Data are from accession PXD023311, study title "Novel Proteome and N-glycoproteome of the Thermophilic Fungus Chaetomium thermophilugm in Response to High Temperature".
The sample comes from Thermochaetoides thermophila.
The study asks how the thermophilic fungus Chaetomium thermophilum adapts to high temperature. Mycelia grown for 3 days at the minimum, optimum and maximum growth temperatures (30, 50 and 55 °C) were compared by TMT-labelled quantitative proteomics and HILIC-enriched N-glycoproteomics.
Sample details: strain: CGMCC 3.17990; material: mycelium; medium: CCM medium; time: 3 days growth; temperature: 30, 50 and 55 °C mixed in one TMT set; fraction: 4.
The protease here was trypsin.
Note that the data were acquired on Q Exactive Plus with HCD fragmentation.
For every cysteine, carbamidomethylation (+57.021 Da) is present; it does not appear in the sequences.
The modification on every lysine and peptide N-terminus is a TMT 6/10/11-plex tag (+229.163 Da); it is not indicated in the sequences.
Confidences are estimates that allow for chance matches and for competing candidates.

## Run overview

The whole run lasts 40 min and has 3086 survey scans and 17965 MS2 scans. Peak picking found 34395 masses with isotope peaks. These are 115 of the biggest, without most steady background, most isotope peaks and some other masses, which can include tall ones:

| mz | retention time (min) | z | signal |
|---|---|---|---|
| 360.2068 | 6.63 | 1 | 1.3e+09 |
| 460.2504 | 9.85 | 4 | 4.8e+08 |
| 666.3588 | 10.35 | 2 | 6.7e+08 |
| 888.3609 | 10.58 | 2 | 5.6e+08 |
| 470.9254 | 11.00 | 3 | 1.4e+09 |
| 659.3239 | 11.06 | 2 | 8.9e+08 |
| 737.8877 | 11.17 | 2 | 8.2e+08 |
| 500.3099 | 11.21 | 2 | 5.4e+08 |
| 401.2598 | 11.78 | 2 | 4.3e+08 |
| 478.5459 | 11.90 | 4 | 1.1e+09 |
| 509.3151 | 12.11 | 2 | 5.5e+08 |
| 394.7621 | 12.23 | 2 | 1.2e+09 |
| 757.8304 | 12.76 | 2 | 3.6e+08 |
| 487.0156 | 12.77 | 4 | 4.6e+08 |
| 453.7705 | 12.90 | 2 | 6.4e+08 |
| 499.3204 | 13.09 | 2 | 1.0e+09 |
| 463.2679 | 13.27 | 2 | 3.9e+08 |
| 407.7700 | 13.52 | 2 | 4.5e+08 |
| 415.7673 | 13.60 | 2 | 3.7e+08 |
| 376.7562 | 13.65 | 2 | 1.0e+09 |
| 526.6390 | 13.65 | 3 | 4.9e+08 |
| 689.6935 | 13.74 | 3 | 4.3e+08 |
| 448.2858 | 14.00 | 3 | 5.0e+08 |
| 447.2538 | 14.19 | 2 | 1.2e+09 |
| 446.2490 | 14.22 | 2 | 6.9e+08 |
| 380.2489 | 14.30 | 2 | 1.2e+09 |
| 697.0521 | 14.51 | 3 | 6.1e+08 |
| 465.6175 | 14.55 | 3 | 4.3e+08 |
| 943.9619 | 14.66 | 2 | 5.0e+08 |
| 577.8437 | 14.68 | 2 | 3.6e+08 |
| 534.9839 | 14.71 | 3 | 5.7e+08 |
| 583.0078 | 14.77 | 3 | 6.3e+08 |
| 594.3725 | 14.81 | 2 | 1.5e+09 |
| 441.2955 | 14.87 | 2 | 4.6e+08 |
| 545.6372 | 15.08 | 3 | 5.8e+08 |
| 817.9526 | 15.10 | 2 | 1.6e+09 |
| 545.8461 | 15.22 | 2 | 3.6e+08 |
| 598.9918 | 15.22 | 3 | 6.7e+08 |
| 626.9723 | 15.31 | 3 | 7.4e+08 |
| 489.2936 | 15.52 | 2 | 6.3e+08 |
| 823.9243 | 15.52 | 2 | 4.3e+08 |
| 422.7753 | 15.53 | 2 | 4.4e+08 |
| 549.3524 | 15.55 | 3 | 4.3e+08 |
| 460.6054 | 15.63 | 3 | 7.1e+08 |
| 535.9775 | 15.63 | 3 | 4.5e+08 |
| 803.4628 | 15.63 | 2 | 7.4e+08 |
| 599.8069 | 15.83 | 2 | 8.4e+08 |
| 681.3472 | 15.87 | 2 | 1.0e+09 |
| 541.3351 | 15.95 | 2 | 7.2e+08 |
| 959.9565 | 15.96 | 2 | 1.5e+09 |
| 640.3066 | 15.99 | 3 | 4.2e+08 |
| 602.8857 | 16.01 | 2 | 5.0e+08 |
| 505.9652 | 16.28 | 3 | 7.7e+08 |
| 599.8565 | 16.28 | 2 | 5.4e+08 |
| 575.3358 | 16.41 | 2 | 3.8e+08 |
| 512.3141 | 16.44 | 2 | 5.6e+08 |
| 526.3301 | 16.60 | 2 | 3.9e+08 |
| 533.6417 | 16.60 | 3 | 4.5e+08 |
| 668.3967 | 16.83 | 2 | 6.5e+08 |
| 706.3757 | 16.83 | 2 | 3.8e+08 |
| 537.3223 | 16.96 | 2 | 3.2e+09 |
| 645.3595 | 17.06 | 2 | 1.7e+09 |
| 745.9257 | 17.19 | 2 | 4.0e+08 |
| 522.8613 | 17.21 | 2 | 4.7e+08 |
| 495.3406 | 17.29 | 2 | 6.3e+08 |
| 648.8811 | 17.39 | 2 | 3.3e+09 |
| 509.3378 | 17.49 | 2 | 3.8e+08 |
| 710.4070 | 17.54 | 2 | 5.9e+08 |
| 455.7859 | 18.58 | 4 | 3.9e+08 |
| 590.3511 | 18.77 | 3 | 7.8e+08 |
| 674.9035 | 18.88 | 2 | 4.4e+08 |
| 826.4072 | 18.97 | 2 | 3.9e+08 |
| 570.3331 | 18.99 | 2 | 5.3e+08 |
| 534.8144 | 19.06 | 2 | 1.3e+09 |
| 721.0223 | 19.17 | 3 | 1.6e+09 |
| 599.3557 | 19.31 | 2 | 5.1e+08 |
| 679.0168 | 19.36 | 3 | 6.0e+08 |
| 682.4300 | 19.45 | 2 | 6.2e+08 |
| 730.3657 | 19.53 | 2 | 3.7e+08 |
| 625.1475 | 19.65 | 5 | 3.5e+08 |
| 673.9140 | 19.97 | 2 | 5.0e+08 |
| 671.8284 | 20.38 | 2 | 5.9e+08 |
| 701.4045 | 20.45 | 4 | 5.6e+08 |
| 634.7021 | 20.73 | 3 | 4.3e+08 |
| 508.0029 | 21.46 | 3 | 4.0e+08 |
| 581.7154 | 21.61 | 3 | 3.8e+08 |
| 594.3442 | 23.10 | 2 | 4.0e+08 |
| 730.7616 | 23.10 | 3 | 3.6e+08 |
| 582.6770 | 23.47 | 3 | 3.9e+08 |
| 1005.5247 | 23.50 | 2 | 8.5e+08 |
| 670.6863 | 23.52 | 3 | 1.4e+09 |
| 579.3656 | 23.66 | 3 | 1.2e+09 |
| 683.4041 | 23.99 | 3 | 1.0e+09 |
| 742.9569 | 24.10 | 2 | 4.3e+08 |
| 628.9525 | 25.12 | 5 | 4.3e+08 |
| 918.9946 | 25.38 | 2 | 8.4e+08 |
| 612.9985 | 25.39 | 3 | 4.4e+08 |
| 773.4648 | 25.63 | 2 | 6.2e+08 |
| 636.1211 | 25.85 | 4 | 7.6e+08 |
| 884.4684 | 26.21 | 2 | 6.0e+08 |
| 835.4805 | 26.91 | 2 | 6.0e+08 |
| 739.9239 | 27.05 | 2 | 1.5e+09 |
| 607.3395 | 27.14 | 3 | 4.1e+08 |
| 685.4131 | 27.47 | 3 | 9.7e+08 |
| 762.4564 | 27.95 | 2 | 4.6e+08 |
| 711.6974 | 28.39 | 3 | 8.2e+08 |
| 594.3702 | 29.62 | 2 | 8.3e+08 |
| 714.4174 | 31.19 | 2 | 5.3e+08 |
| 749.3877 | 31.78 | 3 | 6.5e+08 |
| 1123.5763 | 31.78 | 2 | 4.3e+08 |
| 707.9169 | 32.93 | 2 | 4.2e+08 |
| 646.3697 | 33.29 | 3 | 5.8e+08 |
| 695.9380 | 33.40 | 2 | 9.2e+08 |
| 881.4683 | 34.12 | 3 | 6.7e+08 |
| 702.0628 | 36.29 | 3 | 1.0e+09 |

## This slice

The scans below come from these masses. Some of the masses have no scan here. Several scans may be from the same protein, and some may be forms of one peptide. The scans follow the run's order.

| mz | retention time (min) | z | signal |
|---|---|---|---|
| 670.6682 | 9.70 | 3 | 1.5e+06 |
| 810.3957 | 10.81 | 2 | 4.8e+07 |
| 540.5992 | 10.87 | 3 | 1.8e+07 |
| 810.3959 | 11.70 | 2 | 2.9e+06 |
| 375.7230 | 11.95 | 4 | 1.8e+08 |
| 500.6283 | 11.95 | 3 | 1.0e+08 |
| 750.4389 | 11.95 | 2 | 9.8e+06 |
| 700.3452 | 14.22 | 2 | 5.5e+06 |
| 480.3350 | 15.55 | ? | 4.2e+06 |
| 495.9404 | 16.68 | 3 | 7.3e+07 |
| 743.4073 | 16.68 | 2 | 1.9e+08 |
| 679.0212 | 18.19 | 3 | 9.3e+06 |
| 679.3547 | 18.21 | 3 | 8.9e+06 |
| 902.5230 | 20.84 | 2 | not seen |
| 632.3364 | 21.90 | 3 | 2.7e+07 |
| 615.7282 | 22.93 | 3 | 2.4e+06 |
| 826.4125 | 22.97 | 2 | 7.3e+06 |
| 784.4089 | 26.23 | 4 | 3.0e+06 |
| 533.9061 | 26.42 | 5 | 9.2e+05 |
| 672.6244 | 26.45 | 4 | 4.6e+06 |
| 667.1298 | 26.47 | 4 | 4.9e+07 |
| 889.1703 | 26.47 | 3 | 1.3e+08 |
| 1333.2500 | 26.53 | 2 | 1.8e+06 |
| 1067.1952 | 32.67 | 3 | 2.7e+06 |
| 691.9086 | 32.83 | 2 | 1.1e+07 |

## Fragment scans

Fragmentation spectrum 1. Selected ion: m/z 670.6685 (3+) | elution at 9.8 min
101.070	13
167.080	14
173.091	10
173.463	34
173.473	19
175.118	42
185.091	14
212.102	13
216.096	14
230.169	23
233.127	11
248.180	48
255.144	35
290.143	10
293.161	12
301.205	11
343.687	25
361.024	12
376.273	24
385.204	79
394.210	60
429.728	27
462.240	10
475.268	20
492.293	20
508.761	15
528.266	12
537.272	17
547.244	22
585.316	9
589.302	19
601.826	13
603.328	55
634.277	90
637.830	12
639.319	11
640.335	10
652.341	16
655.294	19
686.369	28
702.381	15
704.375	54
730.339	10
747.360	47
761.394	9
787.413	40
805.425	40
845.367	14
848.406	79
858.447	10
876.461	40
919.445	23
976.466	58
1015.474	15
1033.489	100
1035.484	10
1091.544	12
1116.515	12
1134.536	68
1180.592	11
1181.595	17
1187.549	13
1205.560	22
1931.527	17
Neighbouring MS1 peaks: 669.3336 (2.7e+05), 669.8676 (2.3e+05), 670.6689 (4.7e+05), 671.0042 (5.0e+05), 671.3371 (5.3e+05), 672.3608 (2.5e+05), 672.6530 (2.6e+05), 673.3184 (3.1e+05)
Ranking: {"ASSQTTATGGATISQEDR": "high"}
Peak labels:
y1 175.118
y2 290.143
y4 547.244
y5 634.277
y6 747.360
y7 848.406
y8 919.445
y9 976.466
y10 1033.489
y11 1134.536
y12 1205.560
b1 301.205
b3 475.268
b4 603.328
b5 704.375
b6 805.425
b7 876.461
b10 1091.544
y6-NH3 730.339
y10-H2O 1015.474
y11-H2O 1116.515
y12-H2O 1187.549
b4-H2O 585.316
b5-H2O 686.369
b6-H2O 787.413
b7-H2O 858.447
internal TA 173.091
internal SQ 216.096
Imm-Q 101.070
cleaved tag 230.169

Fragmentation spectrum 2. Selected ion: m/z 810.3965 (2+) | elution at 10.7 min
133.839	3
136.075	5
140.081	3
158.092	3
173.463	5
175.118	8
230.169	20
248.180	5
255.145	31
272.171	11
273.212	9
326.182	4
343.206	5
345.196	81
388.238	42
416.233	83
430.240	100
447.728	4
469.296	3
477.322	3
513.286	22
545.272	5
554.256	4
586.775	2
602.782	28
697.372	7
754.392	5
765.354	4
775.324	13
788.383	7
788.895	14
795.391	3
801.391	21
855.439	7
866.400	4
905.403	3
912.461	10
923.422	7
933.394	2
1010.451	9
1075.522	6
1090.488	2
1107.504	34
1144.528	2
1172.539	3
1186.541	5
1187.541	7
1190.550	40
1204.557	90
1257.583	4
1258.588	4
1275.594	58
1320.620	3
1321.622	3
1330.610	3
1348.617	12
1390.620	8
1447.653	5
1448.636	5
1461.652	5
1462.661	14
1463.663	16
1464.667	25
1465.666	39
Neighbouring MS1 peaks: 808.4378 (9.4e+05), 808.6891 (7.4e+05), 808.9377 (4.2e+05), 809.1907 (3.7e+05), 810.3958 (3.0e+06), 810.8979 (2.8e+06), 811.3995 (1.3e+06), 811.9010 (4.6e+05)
Ranking: {"DAPPSGTGYDSAPR": "high"}
Peak labels:
y1 175.118
y2 272.171
y3 343.206
y4 430.240
y5 545.272
y7 765.354
y8 866.400
y9 923.422
y10 1010.451
y11 1107.504
y11^2 554.256
y12 1204.557
y12^2 602.782
y13 1275.594
b1 345.196
b2 416.233
b3 513.286
b5 697.372
b6 754.392
b7 855.439
b8 912.461
b9 1075.522
b10 1190.550
b12 1348.617
y1-NH3 158.092
y2-NH3 255.145
y3-NH3 326.182
y9-H2O 905.403
y12-H2O 1186.541
y12-NH3 1187.541
y13-H2O 1257.583
b10-H2O 1172.539
b12-H2O 1330.610
a2 388.238
a12 1320.620
prec-H2O^2 801.391
Imm-Y 136.075
cleaved tag 230.169
y13-H2O isotope 1258.588
a12 isotope 1321.622

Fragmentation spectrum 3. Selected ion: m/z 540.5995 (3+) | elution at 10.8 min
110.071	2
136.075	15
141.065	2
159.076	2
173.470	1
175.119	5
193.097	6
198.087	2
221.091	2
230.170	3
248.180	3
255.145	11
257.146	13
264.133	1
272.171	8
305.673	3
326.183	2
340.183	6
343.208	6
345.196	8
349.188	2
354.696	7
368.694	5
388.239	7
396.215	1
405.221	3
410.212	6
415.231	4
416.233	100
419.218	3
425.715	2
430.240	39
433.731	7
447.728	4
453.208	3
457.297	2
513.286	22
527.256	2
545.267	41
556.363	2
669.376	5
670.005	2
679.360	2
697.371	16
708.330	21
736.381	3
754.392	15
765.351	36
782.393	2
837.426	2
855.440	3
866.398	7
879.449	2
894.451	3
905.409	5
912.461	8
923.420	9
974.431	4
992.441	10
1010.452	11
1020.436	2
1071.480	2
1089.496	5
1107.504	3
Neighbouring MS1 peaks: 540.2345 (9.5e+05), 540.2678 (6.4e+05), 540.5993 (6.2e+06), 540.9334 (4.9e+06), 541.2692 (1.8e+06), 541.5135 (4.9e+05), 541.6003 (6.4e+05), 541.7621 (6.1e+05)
The same neutral mass as scan 2, at another charge and at about the same time. Recurring here: that scan's y3, y4, y5, y7, y8, y9, y10 and y11.
Ranking: {"DAPPSGTGYDSAPR": "high"}
Peak labels:
y1 175.119
y2 272.171
y3 343.208
y4 430.240
y5 545.267
y6 708.330
y7 765.351
y8 866.398
y9 923.420
y10 1010.452
y11 1107.504
b1 345.196
b2 416.233
b3 513.286
b5 697.371
b6 754.392
b7 855.440
b8 912.461
y2-NH3 255.145
y3-NH3 326.183
y5-H2O 527.256
y5-H2O^2 264.133
y9-H2O 905.409
y9-H2O^2 453.208
y10-H2O 992.441
y11-H2O 1089.496
b5-H2O 679.360
b6-H2O 736.381
b7-H2O 837.426
b8-H2O 894.451
a2 388.239
a5 669.376
internal GT-H2O 141.065
internal GT 159.076
internal GY-CO 193.097
internal GY 221.091
Imm-Y 136.075
cleaved tag 230.170

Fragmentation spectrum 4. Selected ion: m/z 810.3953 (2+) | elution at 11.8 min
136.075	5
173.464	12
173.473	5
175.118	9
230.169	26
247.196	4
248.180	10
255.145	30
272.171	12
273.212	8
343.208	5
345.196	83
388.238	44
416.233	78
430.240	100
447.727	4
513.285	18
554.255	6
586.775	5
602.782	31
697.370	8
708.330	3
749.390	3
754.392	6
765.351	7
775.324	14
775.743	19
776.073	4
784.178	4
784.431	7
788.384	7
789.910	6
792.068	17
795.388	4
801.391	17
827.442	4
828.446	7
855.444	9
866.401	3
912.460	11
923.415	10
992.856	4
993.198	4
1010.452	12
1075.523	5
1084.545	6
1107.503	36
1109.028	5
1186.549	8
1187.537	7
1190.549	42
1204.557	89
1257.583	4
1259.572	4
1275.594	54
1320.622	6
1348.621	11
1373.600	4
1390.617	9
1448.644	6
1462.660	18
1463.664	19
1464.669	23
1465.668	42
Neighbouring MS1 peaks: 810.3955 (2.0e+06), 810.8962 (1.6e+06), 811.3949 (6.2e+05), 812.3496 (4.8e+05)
The same neutral mass as scan 3, at another charge. Shared peaks include scan 3's y3, y4, y6, y7, y8, y9, y10 and y11.
Ranking: {"DAPPSGTGYDSAPR": "high"}
Peak labels:
y1 175.118
y2 272.171
y3 343.208
y4 430.240
y6 708.330
y7 765.351
y8 866.401
y9 923.415
y10 1010.452
y11 1107.503
y11^2 554.255
y12 1204.557
y12^2 602.782
y13 1275.594
b1 345.196
b2 416.233
b3 513.285
b5 697.370
b6 754.392
b7 855.444
b8 912.460
b9 1075.523
b10 1190.549
b12 1348.621
y2-NH3 255.145
y12-H2O 1186.549
y12-NH3 1187.537
y13-H2O 1257.583
b11-H2O 1259.572
a2 388.238
a7 827.442
a12 1320.622
prec-H2O^2 801.391
Imm-Y 136.075
cleaved tag 230.169

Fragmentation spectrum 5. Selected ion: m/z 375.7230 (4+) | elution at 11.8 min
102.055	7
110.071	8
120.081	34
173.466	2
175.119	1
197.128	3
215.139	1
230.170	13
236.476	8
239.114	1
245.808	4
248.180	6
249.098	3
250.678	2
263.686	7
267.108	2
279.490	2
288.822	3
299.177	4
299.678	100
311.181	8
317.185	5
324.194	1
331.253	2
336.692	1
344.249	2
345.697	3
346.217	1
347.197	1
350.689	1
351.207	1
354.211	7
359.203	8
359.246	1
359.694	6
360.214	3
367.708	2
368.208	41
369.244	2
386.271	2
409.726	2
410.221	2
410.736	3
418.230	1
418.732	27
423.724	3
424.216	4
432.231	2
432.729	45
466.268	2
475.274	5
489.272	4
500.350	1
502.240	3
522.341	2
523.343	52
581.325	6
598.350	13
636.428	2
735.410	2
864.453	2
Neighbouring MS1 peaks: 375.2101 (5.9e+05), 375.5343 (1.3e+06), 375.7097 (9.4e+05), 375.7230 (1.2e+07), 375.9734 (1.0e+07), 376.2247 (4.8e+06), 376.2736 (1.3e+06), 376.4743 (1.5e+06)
Ranking: {"RPDHEIFK": "high"}
Peak labels:
y2 523.343
y3 636.428
b1 386.271
b3 598.350
b3^2 299.678
b4 735.410
b4^2 368.208
b4^3 245.808
b5 864.453
b5^2 432.729
b5^3 288.822
b6^2 489.272
y1-NH3 359.246
b3-NH3 581.325
b4-H2O^2 359.203
b4-NH3^2 359.694
b5-H2O^2 423.724
b5-NH3^2 424.216
internal HE-CO 239.114
internal HE-H2O 249.098
internal HE 267.108
Imm-E 102.055
Imm-H 110.071
Imm-F 120.081
cleaved tag 230.170

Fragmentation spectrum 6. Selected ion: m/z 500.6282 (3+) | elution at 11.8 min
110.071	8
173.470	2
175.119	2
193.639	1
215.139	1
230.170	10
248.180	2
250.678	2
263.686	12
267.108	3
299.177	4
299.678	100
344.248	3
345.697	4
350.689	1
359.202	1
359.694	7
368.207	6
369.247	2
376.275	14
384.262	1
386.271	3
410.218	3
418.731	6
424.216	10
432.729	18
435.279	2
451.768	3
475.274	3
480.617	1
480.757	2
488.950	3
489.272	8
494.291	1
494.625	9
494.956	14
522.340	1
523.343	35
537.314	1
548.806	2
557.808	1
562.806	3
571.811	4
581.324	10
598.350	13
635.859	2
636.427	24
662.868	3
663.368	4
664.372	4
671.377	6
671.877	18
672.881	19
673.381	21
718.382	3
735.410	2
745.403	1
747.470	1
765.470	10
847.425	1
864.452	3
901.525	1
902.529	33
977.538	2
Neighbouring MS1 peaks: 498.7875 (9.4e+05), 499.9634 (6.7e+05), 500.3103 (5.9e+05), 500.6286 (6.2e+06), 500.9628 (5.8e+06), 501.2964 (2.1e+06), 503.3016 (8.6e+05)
The same neutral mass as scan 5, in a different charge state and at about the same time. The peaks in common include scan 5's b3^2, b4, b4^2, b5, b5^2, b6^2, y2 and y3.
Ranking: {"RPDHEIFK": "high"}
Peak labels:
y1 376.275
y2 523.343
y3 636.427
y4 765.470
y5 902.529
y5^2 451.768
y7^2 557.808
b1 386.271
b1^2 193.639
b3 598.350
b3^2 299.678
b4 735.410
b4^2 368.207
b5 864.452
b5^2 432.729
b6 977.538
b6^2 489.272
b7^2 562.806
y7-H2O^2 548.806
b3-NH3 581.324
b4-NH3 718.382
b4-H2O^2 359.202
b4-NH3^2 359.694
b5-NH3 847.425
b5-NH3^2 424.216
b6-NH3^2 480.757
prec-H2O^3 494.625
prec-NH3^3 494.956
internal HE 267.108
Imm-H 110.071
cleaved tag 230.170

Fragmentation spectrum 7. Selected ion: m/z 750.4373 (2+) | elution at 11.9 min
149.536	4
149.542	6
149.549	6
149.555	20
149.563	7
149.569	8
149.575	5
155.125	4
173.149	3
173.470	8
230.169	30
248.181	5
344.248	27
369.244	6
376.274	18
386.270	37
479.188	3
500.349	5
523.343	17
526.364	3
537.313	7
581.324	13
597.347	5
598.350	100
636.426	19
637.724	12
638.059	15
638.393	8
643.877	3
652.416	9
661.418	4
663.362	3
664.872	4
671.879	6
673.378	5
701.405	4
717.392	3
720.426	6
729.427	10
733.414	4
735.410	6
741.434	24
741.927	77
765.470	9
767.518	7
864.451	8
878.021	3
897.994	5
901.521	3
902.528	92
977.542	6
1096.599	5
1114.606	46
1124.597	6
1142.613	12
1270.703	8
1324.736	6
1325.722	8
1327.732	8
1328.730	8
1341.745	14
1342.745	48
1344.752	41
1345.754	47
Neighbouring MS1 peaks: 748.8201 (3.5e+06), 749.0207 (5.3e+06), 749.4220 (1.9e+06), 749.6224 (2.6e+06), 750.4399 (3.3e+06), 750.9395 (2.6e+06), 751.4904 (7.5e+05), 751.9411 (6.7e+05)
Same neutral mass as scan 6, in a different charge state and at about the same time. Recurring here: that scan's b4, b5, b6, y1, y2, y3, y4 and y5.
Ranking: {"RPDHEIFK": "high"}
Peak labels:
y1 376.274
y2 523.343
y3 636.426
y4 765.470
y5 902.528
y7 1114.606
b1 386.270
b3 598.350
b4 735.410
b5 864.451
b6 977.542
b7 1124.597
y7-H2O 1096.599
b3-NH3 581.324
b4-H2O 717.392
prec-H2O^2 741.434
prec-NH3^2 741.927
internal PDHE 479.188
cleaved tag 230.169

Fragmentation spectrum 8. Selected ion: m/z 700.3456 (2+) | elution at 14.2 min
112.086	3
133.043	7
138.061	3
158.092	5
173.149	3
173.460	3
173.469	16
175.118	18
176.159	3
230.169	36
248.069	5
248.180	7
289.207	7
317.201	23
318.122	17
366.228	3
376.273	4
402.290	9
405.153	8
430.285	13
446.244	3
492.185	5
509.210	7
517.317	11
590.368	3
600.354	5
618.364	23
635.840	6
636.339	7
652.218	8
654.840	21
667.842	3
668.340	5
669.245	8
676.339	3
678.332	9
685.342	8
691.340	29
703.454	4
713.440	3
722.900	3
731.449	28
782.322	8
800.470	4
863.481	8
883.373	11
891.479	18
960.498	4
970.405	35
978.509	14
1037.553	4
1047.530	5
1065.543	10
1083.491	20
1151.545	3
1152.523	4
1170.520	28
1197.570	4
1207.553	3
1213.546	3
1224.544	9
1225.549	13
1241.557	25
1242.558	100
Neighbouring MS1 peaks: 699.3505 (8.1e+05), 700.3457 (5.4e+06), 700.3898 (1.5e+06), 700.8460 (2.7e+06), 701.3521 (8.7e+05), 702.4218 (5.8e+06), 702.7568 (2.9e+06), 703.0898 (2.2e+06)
Ranking: {"SISTLCSSCR": "high"}
Peak labels:
y1 175.118
y4 509.210
y5 669.245
y6 782.322
y7 883.373
y8 970.405
y9 1083.491
b1 317.201
b2 430.285
b3 517.317
b4 618.364
b5 731.449
b6 891.479
b7 978.509
b8 1065.543
y1-NH3 158.092
y2-NH3 318.122
y3-NH3 405.153
y4-NH3 492.185
y5-NH3 652.218
b4-H2O 600.354
b5-H2O 713.440
b7-H2O 960.498
b8-H2O 1047.530
b9-H2O 1207.553
a1 289.207
a2 402.290
a4 590.368
a5 703.454
a6 863.481
a8 1037.553
prec-H2O^2 691.340
internal CS 248.069
Imm-R-NH3 112.086
Imm-C(cam) 133.043
cleaved tag 230.169

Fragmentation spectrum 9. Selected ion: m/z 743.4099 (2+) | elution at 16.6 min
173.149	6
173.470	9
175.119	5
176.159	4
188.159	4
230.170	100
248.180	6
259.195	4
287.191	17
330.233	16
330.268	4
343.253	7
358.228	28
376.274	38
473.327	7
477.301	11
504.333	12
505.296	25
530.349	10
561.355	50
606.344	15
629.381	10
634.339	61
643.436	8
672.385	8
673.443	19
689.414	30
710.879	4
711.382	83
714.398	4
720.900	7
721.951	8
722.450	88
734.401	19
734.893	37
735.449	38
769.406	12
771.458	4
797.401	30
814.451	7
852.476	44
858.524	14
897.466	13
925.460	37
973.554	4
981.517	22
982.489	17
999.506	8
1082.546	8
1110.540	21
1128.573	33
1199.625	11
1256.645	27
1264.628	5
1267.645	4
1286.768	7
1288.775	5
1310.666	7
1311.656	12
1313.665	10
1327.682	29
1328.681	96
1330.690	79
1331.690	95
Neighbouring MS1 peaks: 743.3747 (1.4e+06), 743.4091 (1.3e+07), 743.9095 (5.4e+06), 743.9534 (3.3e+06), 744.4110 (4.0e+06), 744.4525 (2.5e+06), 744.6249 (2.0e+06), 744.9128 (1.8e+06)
Ranking: {"GAFEYQGQK": "high"}
Peak labels:
y1 376.274
y2 504.333
y3 561.355
y4 689.414
y5 852.476
y6 981.517
y8 1199.625
b1 287.191
b2 358.228
b3 505.296
b4 634.339
b5 797.401
b6 925.460
b7 982.489
b8 1110.540
y4-NH3 672.385
a1 259.195
a2 330.233
a3 477.301
a4 606.344
a5 769.406
a6 897.466
a8 1082.546
prec-H2O^2 734.401
prec-NH3^2 734.893
cleaved tag 230.170

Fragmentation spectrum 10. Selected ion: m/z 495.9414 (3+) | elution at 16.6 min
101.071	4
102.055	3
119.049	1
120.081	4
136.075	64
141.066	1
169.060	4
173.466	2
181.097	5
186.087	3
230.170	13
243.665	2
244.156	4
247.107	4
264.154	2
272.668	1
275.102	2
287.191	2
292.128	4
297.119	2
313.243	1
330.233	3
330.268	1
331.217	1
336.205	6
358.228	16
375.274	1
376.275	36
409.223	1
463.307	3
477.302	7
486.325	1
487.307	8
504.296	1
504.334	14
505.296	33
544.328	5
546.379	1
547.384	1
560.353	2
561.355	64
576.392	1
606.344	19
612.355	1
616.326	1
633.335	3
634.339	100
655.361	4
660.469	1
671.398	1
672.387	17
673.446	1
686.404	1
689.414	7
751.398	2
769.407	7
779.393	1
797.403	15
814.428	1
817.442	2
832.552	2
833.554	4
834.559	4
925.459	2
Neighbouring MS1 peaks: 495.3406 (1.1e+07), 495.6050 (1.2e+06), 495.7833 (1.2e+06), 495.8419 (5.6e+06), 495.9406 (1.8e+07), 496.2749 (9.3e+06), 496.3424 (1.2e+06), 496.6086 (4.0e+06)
The same neutral mass as scan 9, in a different charge state and at about the same time. Shared peaks include scan 9's b3, b4, b5, b6, y1, y2, y3 and y4.
Ranking: {"GAFEYQGQK": "high"}
Peak labels:
y1 376.275
y2 504.334
y3 561.355
y4 689.414
b1 287.191
b2 358.228
b3 505.296
b4 634.339
b5 797.403
b6 925.459
y2-H2O 486.325
y2-NH3 487.307
y2-NH3^2 244.156
y3-NH3 544.328
y3-NH3^2 272.668
y4-H2O 671.398
y4-NH3 672.387
b4-H2O 616.326
b5-H2O 779.393
a2 330.233
a3 477.302
a4 606.344
a5 769.407
internal QG 186.087
internal YQ 292.128
Imm-Q 101.071
Imm-E 102.055
Imm-F 120.081
Imm-Y 136.075
cleaved tag 230.170

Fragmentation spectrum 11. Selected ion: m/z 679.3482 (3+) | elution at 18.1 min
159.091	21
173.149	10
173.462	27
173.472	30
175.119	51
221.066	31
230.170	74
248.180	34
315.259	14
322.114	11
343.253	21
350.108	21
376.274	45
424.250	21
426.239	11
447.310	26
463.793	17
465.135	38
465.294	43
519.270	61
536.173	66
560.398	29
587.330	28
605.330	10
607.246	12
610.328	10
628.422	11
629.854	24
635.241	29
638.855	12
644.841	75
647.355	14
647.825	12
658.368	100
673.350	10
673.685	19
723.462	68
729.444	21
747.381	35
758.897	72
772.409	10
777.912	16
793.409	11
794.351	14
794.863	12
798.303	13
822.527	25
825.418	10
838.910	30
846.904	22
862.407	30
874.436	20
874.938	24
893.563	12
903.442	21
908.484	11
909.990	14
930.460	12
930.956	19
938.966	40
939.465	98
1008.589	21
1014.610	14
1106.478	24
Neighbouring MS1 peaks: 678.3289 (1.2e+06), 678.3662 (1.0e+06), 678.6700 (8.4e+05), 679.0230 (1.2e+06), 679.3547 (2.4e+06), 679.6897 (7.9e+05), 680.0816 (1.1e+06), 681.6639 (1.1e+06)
Ranking: {"INKDEDDLDCAIR picked at isotope +1": "fairly high"}
Peak labels:
y1 175.119
y4 519.270
y6 747.381
y7 862.407
y9 1106.478
y12^2 846.904
b1 343.253
b4^2 465.294
b6^2 587.330
b7^2 644.841
b9^2 758.897
b10^2 838.910
b11^2 874.436
a1 315.259
prec-NH3^3 673.350
cleaved tag 230.170
prec-NH3^3 isotope 673.685
b11^2 isotope 874.938

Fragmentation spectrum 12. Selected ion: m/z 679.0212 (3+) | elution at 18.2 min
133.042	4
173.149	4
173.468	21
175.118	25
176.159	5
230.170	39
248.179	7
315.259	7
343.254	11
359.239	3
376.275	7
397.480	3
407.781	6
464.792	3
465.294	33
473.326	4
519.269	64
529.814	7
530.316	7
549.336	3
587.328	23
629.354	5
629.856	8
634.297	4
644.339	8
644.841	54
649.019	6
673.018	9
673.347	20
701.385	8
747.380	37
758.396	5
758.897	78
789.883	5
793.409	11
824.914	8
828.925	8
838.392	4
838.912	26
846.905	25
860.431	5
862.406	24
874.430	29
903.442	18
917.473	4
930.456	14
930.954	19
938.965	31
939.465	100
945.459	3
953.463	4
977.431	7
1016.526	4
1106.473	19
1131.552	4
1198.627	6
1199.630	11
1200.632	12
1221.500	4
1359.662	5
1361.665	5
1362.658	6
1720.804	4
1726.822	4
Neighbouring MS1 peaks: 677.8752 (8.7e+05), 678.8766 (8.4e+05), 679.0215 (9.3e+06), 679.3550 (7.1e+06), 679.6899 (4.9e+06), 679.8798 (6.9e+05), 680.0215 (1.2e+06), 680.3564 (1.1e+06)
Ranking: {"INKDEDDLDCAIR": "high"}
Peak labels:
y1 175.118
y3 359.239
y4 519.269
y5 634.297
y6 747.380
y7 862.406
y8 977.431
y9 1106.473
y10 1221.500
y11^2 789.883
y12^2 846.905
b1 343.254
b3^2 407.781
b4^2 465.294
b5^2 529.814
b6^2 587.328
b7^2 644.841
b8^2 701.385
b9^2 758.897
b10^2 838.912
b11^2 874.430
y12-NH3^2 838.392
a1 315.259
prec-H2O^3 673.018
prec-NH3^3 673.347
Imm-C(cam) 133.042
cleaved tag 230.170
b5^2 isotope 530.316

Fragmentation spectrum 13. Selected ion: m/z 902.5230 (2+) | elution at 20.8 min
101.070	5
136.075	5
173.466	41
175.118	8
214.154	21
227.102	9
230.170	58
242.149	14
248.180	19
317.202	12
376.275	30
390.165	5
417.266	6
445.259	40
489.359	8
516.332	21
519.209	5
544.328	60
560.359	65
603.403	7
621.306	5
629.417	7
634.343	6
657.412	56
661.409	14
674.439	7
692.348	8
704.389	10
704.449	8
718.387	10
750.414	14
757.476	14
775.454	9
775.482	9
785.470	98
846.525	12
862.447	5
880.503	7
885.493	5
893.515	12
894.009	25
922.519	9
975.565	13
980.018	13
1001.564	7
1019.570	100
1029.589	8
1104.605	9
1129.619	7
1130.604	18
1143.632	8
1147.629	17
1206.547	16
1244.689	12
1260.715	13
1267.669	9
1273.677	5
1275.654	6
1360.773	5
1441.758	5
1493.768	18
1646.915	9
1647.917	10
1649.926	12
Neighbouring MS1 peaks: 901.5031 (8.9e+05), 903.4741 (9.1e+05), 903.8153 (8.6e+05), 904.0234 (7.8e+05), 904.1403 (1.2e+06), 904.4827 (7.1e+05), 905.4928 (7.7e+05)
Ranking: {"SQVIQPFNTPSK": "high"}
Peak labels:
y1 376.275
y3 560.359
y4 661.409
y5 775.454
y6 922.519
y7 1019.570
y8 1147.629
y9 1260.715
b1 317.202
b2 445.259
b3 544.328
b4 657.412
b5 785.470
b7 1029.589
b8 1143.632
b9 1244.689
y7-H2O 1001.564
y8-H2O 1129.619
y8-NH3 1130.604
a2 417.266
a3 516.332
a4 629.417
a5 757.476
prec-H2O^2 893.515
prec-NH3^2 894.009
internal IQ-CO 214.154
internal IQ 242.149
Imm-Q 101.070
cleaved tag 230.170

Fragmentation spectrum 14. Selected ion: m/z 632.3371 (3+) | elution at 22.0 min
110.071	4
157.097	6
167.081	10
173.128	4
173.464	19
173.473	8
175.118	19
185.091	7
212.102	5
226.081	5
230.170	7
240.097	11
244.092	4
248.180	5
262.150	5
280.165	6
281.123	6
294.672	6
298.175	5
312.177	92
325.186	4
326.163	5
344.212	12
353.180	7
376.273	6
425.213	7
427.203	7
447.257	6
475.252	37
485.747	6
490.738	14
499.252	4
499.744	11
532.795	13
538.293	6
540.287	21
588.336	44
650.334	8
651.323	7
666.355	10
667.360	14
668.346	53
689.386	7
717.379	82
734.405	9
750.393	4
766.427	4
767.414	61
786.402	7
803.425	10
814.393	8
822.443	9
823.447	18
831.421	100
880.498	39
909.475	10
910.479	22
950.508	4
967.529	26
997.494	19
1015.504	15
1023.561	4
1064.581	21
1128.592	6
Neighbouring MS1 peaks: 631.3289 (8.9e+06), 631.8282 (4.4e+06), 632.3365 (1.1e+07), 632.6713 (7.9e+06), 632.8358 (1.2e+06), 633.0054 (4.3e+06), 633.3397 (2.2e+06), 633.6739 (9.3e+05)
Ranking: {"NMLENPSLVQLDHR": "high"}
Peak labels:
y1 175.118
y2 312.177
y3 427.203
y4 540.287
y5 668.346
y6 767.414
y7 880.498
y8 967.529
y9 1064.581
y9^2 532.795
b1 344.212
b2 475.252
b3 588.336
b4 717.379
b5 831.421
b7 1015.504
b8 1128.592
y5-H2O 650.334
y5-NH3 651.323
y5-NH3^2 326.163
y6-NH3 750.393
y8-NH3 950.508
b5-NH3 814.393
b7-H2O 997.494
a2 447.257
a4 689.386
a5 803.425
internal PS-CO 157.097
internal PS-H2O 167.081
internal PS 185.091
internal NP 212.102
internal EN-H2O 226.081
internal EN 244.092
internal PSL-H2O 280.165
internal PSL 298.175
Imm-H 110.071
cleaved tag 230.170

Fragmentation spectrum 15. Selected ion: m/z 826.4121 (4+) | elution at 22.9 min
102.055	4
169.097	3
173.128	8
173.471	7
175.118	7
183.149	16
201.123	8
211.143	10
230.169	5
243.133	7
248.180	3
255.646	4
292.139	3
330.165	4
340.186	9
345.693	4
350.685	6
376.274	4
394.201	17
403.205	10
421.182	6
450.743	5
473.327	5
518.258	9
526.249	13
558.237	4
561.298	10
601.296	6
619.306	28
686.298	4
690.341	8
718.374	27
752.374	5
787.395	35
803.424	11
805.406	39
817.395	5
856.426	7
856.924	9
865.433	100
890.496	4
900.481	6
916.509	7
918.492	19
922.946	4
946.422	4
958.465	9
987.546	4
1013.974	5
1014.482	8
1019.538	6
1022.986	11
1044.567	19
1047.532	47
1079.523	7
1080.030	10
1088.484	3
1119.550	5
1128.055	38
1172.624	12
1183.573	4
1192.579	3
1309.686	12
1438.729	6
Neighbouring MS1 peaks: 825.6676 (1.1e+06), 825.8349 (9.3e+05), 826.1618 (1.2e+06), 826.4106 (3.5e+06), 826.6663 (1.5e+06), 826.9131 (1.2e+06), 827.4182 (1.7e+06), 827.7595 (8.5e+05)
Ranking: {"AGCTVSLEPLEADPGHEHQGALLESAVER picked at isotope +1": "high"}
Peak labels:
y1 175.118
y5 561.298
y6 690.341
y7 803.424
y8 916.509
y9 987.546
y10 1044.567
y11 1172.624
y12 1309.686
y13 1438.729
y16^2 865.433
y17^2 922.946
y18^2 958.465
y19^2 1022.986
y20^2 1079.523
y21^2 1128.055
y21^3 752.374
y22^2 1192.579
b3 518.258
b4 619.306
b5 718.374
b6 805.406
b7 918.492
b8 1047.532
y16-H2O^2 856.426
y16-NH3^2 856.924
y19-H2O^2 1013.974
y19-NH3^2 1014.482
y21-NH3^2 1119.550
y22-H2O^2 1183.573
b4-H2O 601.296
b6-H2O 787.395
b7-H2O 900.481
a7 890.496
a8 1019.538
internal TV-CO 173.128
internal PL-CO 183.149
internal TV 201.123
internal PL 211.143
internal LE 243.133
internal PGH 292.139
internal SLE 330.165
internal LEP 340.186
internal PGHE 421.182
internal PLEAD 526.249
internal PGHEH 558.237
internal PGHEHQ 686.298
Imm-E 102.055
cleaved tag 230.169
y20^2 isotope 1080.030

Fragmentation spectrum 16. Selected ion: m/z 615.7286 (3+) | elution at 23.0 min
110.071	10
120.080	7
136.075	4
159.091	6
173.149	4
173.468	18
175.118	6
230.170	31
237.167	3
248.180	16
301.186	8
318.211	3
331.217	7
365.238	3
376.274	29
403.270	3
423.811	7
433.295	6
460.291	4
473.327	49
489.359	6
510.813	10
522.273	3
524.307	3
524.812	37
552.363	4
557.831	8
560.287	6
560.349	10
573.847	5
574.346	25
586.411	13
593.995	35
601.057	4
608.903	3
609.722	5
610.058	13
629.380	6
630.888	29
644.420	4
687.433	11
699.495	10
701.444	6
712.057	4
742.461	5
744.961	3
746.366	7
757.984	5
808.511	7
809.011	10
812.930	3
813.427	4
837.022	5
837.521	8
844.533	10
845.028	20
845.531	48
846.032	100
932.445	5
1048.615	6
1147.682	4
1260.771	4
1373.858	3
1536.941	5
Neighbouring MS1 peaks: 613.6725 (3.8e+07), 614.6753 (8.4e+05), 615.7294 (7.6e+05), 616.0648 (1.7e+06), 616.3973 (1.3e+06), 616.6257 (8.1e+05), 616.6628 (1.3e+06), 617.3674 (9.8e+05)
Ranking: {"TINALQELKK": "fairly high"}
Peak labels:
y1 376.274
y3^2 423.811
y5^2 552.363
y6^2 608.903
y7^2 644.420
y8^2 701.444
y9^2 757.984
b1 331.217
b4 629.380
b5 742.461
prec-H2O^3 609.722
prec-NH3^3 610.058
cleaved tag 230.170
Probable co-eluting peptide: KFANEVILPK, charge 3, m/z 616.06; its peaks: y2 473.327, y3 586.411, y4 699.495, b5 1048.615, b6 1147.682, b7 1260.771, b8 1373.858

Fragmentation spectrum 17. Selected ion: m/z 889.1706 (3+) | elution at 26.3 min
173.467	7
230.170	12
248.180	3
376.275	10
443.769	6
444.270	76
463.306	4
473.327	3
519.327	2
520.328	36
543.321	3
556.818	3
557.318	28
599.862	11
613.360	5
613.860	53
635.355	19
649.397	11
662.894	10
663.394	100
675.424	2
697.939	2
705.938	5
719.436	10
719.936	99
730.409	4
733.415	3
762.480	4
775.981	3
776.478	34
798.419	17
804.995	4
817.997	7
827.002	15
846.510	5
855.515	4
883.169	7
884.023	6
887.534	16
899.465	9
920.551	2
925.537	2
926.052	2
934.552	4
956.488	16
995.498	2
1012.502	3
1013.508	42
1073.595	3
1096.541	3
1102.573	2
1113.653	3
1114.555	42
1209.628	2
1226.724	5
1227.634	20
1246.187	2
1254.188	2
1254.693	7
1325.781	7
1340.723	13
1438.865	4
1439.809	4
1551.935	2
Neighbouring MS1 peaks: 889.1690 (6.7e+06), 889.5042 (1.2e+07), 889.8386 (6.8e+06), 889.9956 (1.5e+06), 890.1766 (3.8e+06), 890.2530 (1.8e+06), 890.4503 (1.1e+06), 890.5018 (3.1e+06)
Ranking: {"ANKDPELVLLTGGTYDGSK": "high"}
Peak labels:
y1 376.275
y2 463.306
y3 520.328
y4 635.355
y5 798.419
y6 899.465
y7 956.488
y8 1013.508
y9 1114.555
y10 1227.634
y11 1340.723
b4 887.534
b4^2 444.270
b6^2 557.318
b7^2 613.860
b8 1325.781
b8^2 663.394
b9 1438.865
b9^2 719.936
b10 1551.935
b10^2 776.478
b11^2 827.002
b12^2 855.515
b13^2 884.023
b14^2 934.552
b16^2 1073.595
y8-H2O 995.498
y9-H2O 1096.541
y10-H2O 1209.628
b11-H2O^2 817.997
b12-H2O^2 846.510
b14-H2O^2 925.537
prec-H2O^3 883.169
cleaved tag 230.170

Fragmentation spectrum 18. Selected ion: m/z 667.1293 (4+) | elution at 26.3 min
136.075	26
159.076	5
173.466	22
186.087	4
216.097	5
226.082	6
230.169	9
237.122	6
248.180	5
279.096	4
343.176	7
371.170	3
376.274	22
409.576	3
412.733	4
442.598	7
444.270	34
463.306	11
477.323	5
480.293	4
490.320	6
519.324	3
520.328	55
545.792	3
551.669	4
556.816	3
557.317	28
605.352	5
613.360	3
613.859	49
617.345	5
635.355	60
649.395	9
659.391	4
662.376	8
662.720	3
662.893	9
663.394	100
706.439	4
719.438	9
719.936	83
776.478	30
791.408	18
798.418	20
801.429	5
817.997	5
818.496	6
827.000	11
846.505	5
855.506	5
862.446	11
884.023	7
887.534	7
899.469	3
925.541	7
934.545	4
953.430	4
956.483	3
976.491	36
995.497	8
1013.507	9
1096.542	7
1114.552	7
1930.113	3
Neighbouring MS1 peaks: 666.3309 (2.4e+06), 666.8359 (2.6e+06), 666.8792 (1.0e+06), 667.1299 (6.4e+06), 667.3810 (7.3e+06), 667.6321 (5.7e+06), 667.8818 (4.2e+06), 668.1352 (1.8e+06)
The same neutral mass as scan 17, at another charge and at about the same time. Recurring here: scan 17's y2, y3, y4, y5, y6, y7, y8 and y9.
Ranking: {"ANKDPELVLLTGGTYDGSK": "high"}
Peak labels:
y1 376.274
y2 463.306
y3 520.328
y4 635.355
y5 798.418
y6 899.469
y7 956.483
y8 1013.507
y9 1114.552
b4 887.534
b4^2 444.270
b6^2 557.317
b7^2 613.859
b8^2 663.394
b9^2 719.936
b10^2 776.478
b11^2 827.000
b12^2 855.506
b13^2 884.023
b14^2 934.545
y4-H2O 617.345
y8-H2O 995.497
y9-H2O 1096.542
b7-NH3^2 605.352
b11-H2O^2 817.997
b12-H2O^2 846.505
b14-H2O^2 925.541
internal TG 159.076
internal TGG 216.097
internal YD 279.096
Imm-Y 136.075
cleaved tag 230.169
b11-H2O^2 isotope 818.496

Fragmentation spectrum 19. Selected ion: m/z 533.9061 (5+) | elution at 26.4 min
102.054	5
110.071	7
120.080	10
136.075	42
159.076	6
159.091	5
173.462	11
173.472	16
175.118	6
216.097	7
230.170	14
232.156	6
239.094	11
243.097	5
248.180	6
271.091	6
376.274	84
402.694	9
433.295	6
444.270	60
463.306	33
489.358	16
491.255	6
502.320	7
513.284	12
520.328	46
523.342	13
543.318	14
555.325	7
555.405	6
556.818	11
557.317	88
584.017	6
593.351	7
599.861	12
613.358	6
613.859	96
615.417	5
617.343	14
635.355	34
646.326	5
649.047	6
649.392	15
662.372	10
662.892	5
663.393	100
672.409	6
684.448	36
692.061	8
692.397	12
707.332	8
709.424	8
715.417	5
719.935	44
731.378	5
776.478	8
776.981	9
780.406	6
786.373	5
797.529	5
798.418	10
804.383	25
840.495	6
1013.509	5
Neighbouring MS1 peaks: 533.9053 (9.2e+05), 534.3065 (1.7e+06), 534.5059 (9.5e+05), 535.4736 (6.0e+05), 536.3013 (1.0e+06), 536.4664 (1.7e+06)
Same neutral mass as scan 17, in a different charge state and at about the same time. Shared peaks include that scan's b9^2, b10^2, y1, y2, y3, y4, y5 and y8.
Ranking: {"ANKDPELVLLTGGTYDGSK": "high"}
Peak labels:
y1 376.274
y2 463.306
y2^2 232.156
y3 520.328
y4 635.355
y5 798.418
y8 1013.509
b4^2 444.270
b6^2 557.317
b7^2 613.859
b8^2 663.393
b9^2 719.935
b10^2 776.478
y3-H2O 502.320
y4-H2O 617.343
y5-H2O 780.406
internal TG 159.076
internal TGG 216.097
Imm-E 102.054
Imm-Y 136.075
cleaved tag 230.170
b10^2 isotope 776.981
Probable co-eluting peptide: VLLEIPTDTSQR, charge 3, m/z 534.31; its peaks: y1 175.118, y4 491.255, b3 555.405, b4 684.448, y6 707.332, b5 797.529, y7 804.383

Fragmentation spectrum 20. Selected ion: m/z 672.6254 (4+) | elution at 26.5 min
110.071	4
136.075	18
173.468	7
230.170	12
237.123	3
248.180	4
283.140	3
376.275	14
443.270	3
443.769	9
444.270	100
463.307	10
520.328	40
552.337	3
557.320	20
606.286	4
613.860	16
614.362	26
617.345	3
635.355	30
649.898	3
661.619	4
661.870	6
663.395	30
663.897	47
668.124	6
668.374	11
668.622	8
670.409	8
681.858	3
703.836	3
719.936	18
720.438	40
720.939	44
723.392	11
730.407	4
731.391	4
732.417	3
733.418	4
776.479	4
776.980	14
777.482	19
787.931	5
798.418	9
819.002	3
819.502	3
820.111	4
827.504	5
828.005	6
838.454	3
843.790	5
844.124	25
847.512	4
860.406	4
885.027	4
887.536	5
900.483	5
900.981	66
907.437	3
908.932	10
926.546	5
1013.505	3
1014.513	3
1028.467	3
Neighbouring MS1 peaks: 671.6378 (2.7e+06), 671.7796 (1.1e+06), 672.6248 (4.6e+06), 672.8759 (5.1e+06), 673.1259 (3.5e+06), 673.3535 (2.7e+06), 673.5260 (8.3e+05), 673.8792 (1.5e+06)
Ranking: unidentified

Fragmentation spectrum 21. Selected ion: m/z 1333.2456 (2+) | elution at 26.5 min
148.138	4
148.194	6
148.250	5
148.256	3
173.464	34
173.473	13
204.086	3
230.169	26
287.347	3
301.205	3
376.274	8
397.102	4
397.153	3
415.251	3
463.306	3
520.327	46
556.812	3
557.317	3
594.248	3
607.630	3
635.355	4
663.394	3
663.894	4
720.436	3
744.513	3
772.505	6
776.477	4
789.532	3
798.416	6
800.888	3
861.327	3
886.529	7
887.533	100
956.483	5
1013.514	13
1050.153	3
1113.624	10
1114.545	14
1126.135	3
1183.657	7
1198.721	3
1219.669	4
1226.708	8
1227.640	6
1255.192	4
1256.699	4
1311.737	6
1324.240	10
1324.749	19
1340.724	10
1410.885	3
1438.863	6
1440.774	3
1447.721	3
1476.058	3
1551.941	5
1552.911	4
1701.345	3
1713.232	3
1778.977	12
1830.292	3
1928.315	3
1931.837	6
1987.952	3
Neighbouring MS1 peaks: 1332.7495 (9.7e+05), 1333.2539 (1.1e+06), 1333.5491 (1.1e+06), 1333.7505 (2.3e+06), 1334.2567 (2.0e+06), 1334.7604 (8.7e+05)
The same neutral mass as scan 18, at another charge and at about the same time. Shared peaks include scan 18's y1, y2, y3, y4, y5, y7, y8 and y9.
Ranking: {"ANKDPELVLLTGGTYDGSK": "high"}
Peak labels:
y1 376.274
y2 463.306
y3 520.327
y4 635.355
y5 798.416
y7 956.483
y8 1013.514
y9 1114.545
y10 1227.640
y11 1340.724
y15 1778.977
y17^2 1126.135
b1 301.205
b2 415.251
b3 772.505
b4 887.533
b6 1113.624
b7 1226.708
b9 1438.863
b10 1551.941
b10^2 776.477
a3 744.513
a7 1198.721
prec-H2O^2 1324.240
prec-NH3^2 1324.749
cleaved tag 230.169

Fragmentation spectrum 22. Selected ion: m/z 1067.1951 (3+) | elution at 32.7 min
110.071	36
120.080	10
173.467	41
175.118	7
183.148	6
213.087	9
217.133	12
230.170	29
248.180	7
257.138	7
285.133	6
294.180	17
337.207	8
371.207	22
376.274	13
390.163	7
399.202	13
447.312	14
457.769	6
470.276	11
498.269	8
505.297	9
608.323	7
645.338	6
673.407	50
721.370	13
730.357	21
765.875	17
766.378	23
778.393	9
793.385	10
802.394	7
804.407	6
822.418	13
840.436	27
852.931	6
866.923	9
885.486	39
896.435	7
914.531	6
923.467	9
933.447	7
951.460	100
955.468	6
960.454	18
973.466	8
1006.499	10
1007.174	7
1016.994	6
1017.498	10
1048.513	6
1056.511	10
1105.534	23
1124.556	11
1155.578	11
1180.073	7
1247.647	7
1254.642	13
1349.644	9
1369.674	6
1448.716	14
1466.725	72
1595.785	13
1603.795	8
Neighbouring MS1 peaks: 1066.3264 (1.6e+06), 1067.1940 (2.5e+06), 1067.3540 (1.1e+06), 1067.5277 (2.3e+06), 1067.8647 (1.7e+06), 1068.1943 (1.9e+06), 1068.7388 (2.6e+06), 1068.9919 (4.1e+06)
Ranking: {"AGFSETEPGPFVFHPDVVTDYFVQQR picked at isotope +1": "high"}
Peak labels:
y1 175.118
y6 840.436
y7 955.468
y8 1056.511
y9 1155.578
y10 1254.642
y11 1369.674
y12 1466.725
y13 1603.795
y13^2 802.394
y19^2 1124.556
b3 505.297
b5 721.370
b6 822.418
b7 951.460
b8 1048.513
b9 1105.534
b11 1349.644
b12 1448.716
b13 1595.785
b14^2 866.923
b20^2 1180.073
y4-NH3^2 257.138
y13-H2O^2 793.385
b6-H2O 804.407
b7-H2O 933.447
a7 923.467
internal PD 213.087
internal FH 285.133
internal PGPF 399.202
internal PGPFV 498.269
internal PGPFVF 645.338
Imm-H 110.071
Imm-F 120.080
cleaved tag 230.170

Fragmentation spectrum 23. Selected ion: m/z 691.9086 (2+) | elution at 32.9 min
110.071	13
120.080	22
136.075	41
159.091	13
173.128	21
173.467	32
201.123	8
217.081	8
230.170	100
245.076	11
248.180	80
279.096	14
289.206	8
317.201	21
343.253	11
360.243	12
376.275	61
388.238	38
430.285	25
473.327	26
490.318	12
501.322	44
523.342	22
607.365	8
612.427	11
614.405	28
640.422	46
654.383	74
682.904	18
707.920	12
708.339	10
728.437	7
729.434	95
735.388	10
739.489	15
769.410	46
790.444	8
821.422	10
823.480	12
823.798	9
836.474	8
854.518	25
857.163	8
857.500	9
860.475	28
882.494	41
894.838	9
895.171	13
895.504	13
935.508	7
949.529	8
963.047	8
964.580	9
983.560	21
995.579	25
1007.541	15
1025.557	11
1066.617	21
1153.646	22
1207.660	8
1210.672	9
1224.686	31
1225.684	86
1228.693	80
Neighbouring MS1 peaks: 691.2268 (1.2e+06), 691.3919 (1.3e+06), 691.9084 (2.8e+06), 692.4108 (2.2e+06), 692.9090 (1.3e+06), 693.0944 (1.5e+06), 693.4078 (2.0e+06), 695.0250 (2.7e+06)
Ranking: {"SALLDMFK": "high"}
Peak labels:
y1 376.275
y2 523.342
y3 654.383
y4 769.410
y5 882.494
y6 995.579
y7 1066.617
b1 317.201
b2 388.238
b3 501.322
b4 614.405
b5 729.434
b6 860.475
b7 1007.541
a1 289.206
a2 360.243
a3 473.327
prec-H2O^2 682.904
Imm-F 120.080
cleaved tag 230.170

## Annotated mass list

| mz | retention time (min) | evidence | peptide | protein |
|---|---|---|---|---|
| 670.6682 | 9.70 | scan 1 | ASSQTTATGGATISQEDR | Nudix hydrolase domain-containing protein (G0SFJ3) |
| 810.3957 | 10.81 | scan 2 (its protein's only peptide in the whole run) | DAPPSGTGYDSAPR | RRM domain-containing protein (G0SE27) (rests on one peptide) |
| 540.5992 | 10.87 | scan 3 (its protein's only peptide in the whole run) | DAPPSGTGYDSAPR | RRM domain-containing protein (G0SE27) (rests on one peptide) |
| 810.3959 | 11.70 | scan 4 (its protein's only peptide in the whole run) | DAPPSGTGYDSAPR | RRM domain-containing protein (G0SE27) (rests on one peptide) |
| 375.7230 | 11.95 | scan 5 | RPDHEIFK | L-glutamate gamma-semialdehyde dehydrogenase (G0SEX2) |
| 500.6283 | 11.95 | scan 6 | RPDHEIFK | L-glutamate gamma-semialdehyde dehydrogenase (G0SEX2) |
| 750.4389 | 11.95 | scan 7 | RPDHEIFK | L-glutamate gamma-semialdehyde dehydrogenase (G0SEX2) |
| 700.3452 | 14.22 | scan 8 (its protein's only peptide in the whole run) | SISTLCSSCR | Importin N-terminal domain-containing protein (G0S4E1) (rests on one peptide) |
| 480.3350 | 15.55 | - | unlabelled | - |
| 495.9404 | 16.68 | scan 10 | GAFEYQGQK | L-glutamate gamma-semialdehyde dehydrogenase (G0SEX2) |
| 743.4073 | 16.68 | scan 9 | GAFEYQGQK | L-glutamate gamma-semialdehyde dehydrogenase (G0SEX2) |
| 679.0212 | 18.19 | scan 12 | INKDEDDLDCAIR | Nudix hydrolase domain-containing protein (G0SFJ3) |
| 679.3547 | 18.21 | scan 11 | INKDEDDLDCAIR picked at isotope +1 | Nudix hydrolase domain-containing protein (G0SFJ3) |
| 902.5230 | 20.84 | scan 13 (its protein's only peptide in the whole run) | SQVIQPFNTPSK | Tr-type G domain-containing protein (G0S877) (rests on one peptide) |
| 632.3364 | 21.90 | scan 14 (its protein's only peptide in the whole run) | NMLENPSLVQLDHR | Putative cytochrome c oxidase assembly protein (G0SAP7) (rests on one peptide) |
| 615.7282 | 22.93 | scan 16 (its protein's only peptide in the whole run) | TINALQELKK | Carboxymuconolactone decarboxylase-like domain-containing protein (G0SGY5) (rests on one peptide) |
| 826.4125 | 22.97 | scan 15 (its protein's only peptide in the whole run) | AGCTVSLEPLEADPGHEHQGALLESAVER picked at isotope +1 | Tr-type G domain-containing protein (G0S877) (rests on one peptide) |
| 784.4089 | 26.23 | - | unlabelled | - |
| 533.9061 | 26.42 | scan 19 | ANKDPELVLLTGGTYDGSK | L-glutamate gamma-semialdehyde dehydrogenase (G0SEX2) |
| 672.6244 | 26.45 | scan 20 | unlabelled | - |
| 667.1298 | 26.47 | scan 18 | ANKDPELVLLTGGTYDGSK | L-glutamate gamma-semialdehyde dehydrogenase (G0SEX2) |
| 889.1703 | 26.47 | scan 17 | ANKDPELVLLTGGTYDGSK | L-glutamate gamma-semialdehyde dehydrogenase (G0SEX2) |
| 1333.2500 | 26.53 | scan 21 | ANKDPELVLLTGGTYDGSK | L-glutamate gamma-semialdehyde dehydrogenase (G0SEX2) |
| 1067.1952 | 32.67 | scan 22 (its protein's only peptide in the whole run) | AGFSETEPGPFVFHPDVVTDYFVQQR picked at isotope +1 | Importin N-terminal domain-containing protein (G0S4E1) (rests on one peptide) |
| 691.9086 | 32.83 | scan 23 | SALLDMFK | Nudix hydrolase domain-containing protein (G0SFJ3) |

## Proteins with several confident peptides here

- Scans 1, 11, 12 and 23: 3 peptides of Nudix hydrolase domain-containing protein (CTHT_0071040, G0SFJ3, Chaetomium thermophilum). These scans cover residues 131-143, 602-609 and 1112-1129 of its 1180 residues.
- Scans 5, 6, 7, 9, 10, 17, 18, 19 and 21: 3 peptides of L-glutamate gamma-semialdehyde dehydrogenase (CTHT_0060010, G0SEX2, Chaetomium thermophilum). These scans cover residues 325-333, 392-410 and 423-430 of its 1051 residues.
- Scans 8 and 22: 2 peptides of Importin N-terminal domain-containing protein (CTHT_0022490, G0S4E1, Chaetomium thermophilum). These scans cover residues 574-583 and 760-785 of its 1018 residues.
- Scans 13 and 15: 2 peptides of Tr-type G domain-containing protein (CTHT_0037850, G0S877, Chaetomium thermophilum). These scans cover residues 594-622 and 761-772 of its 870 residues.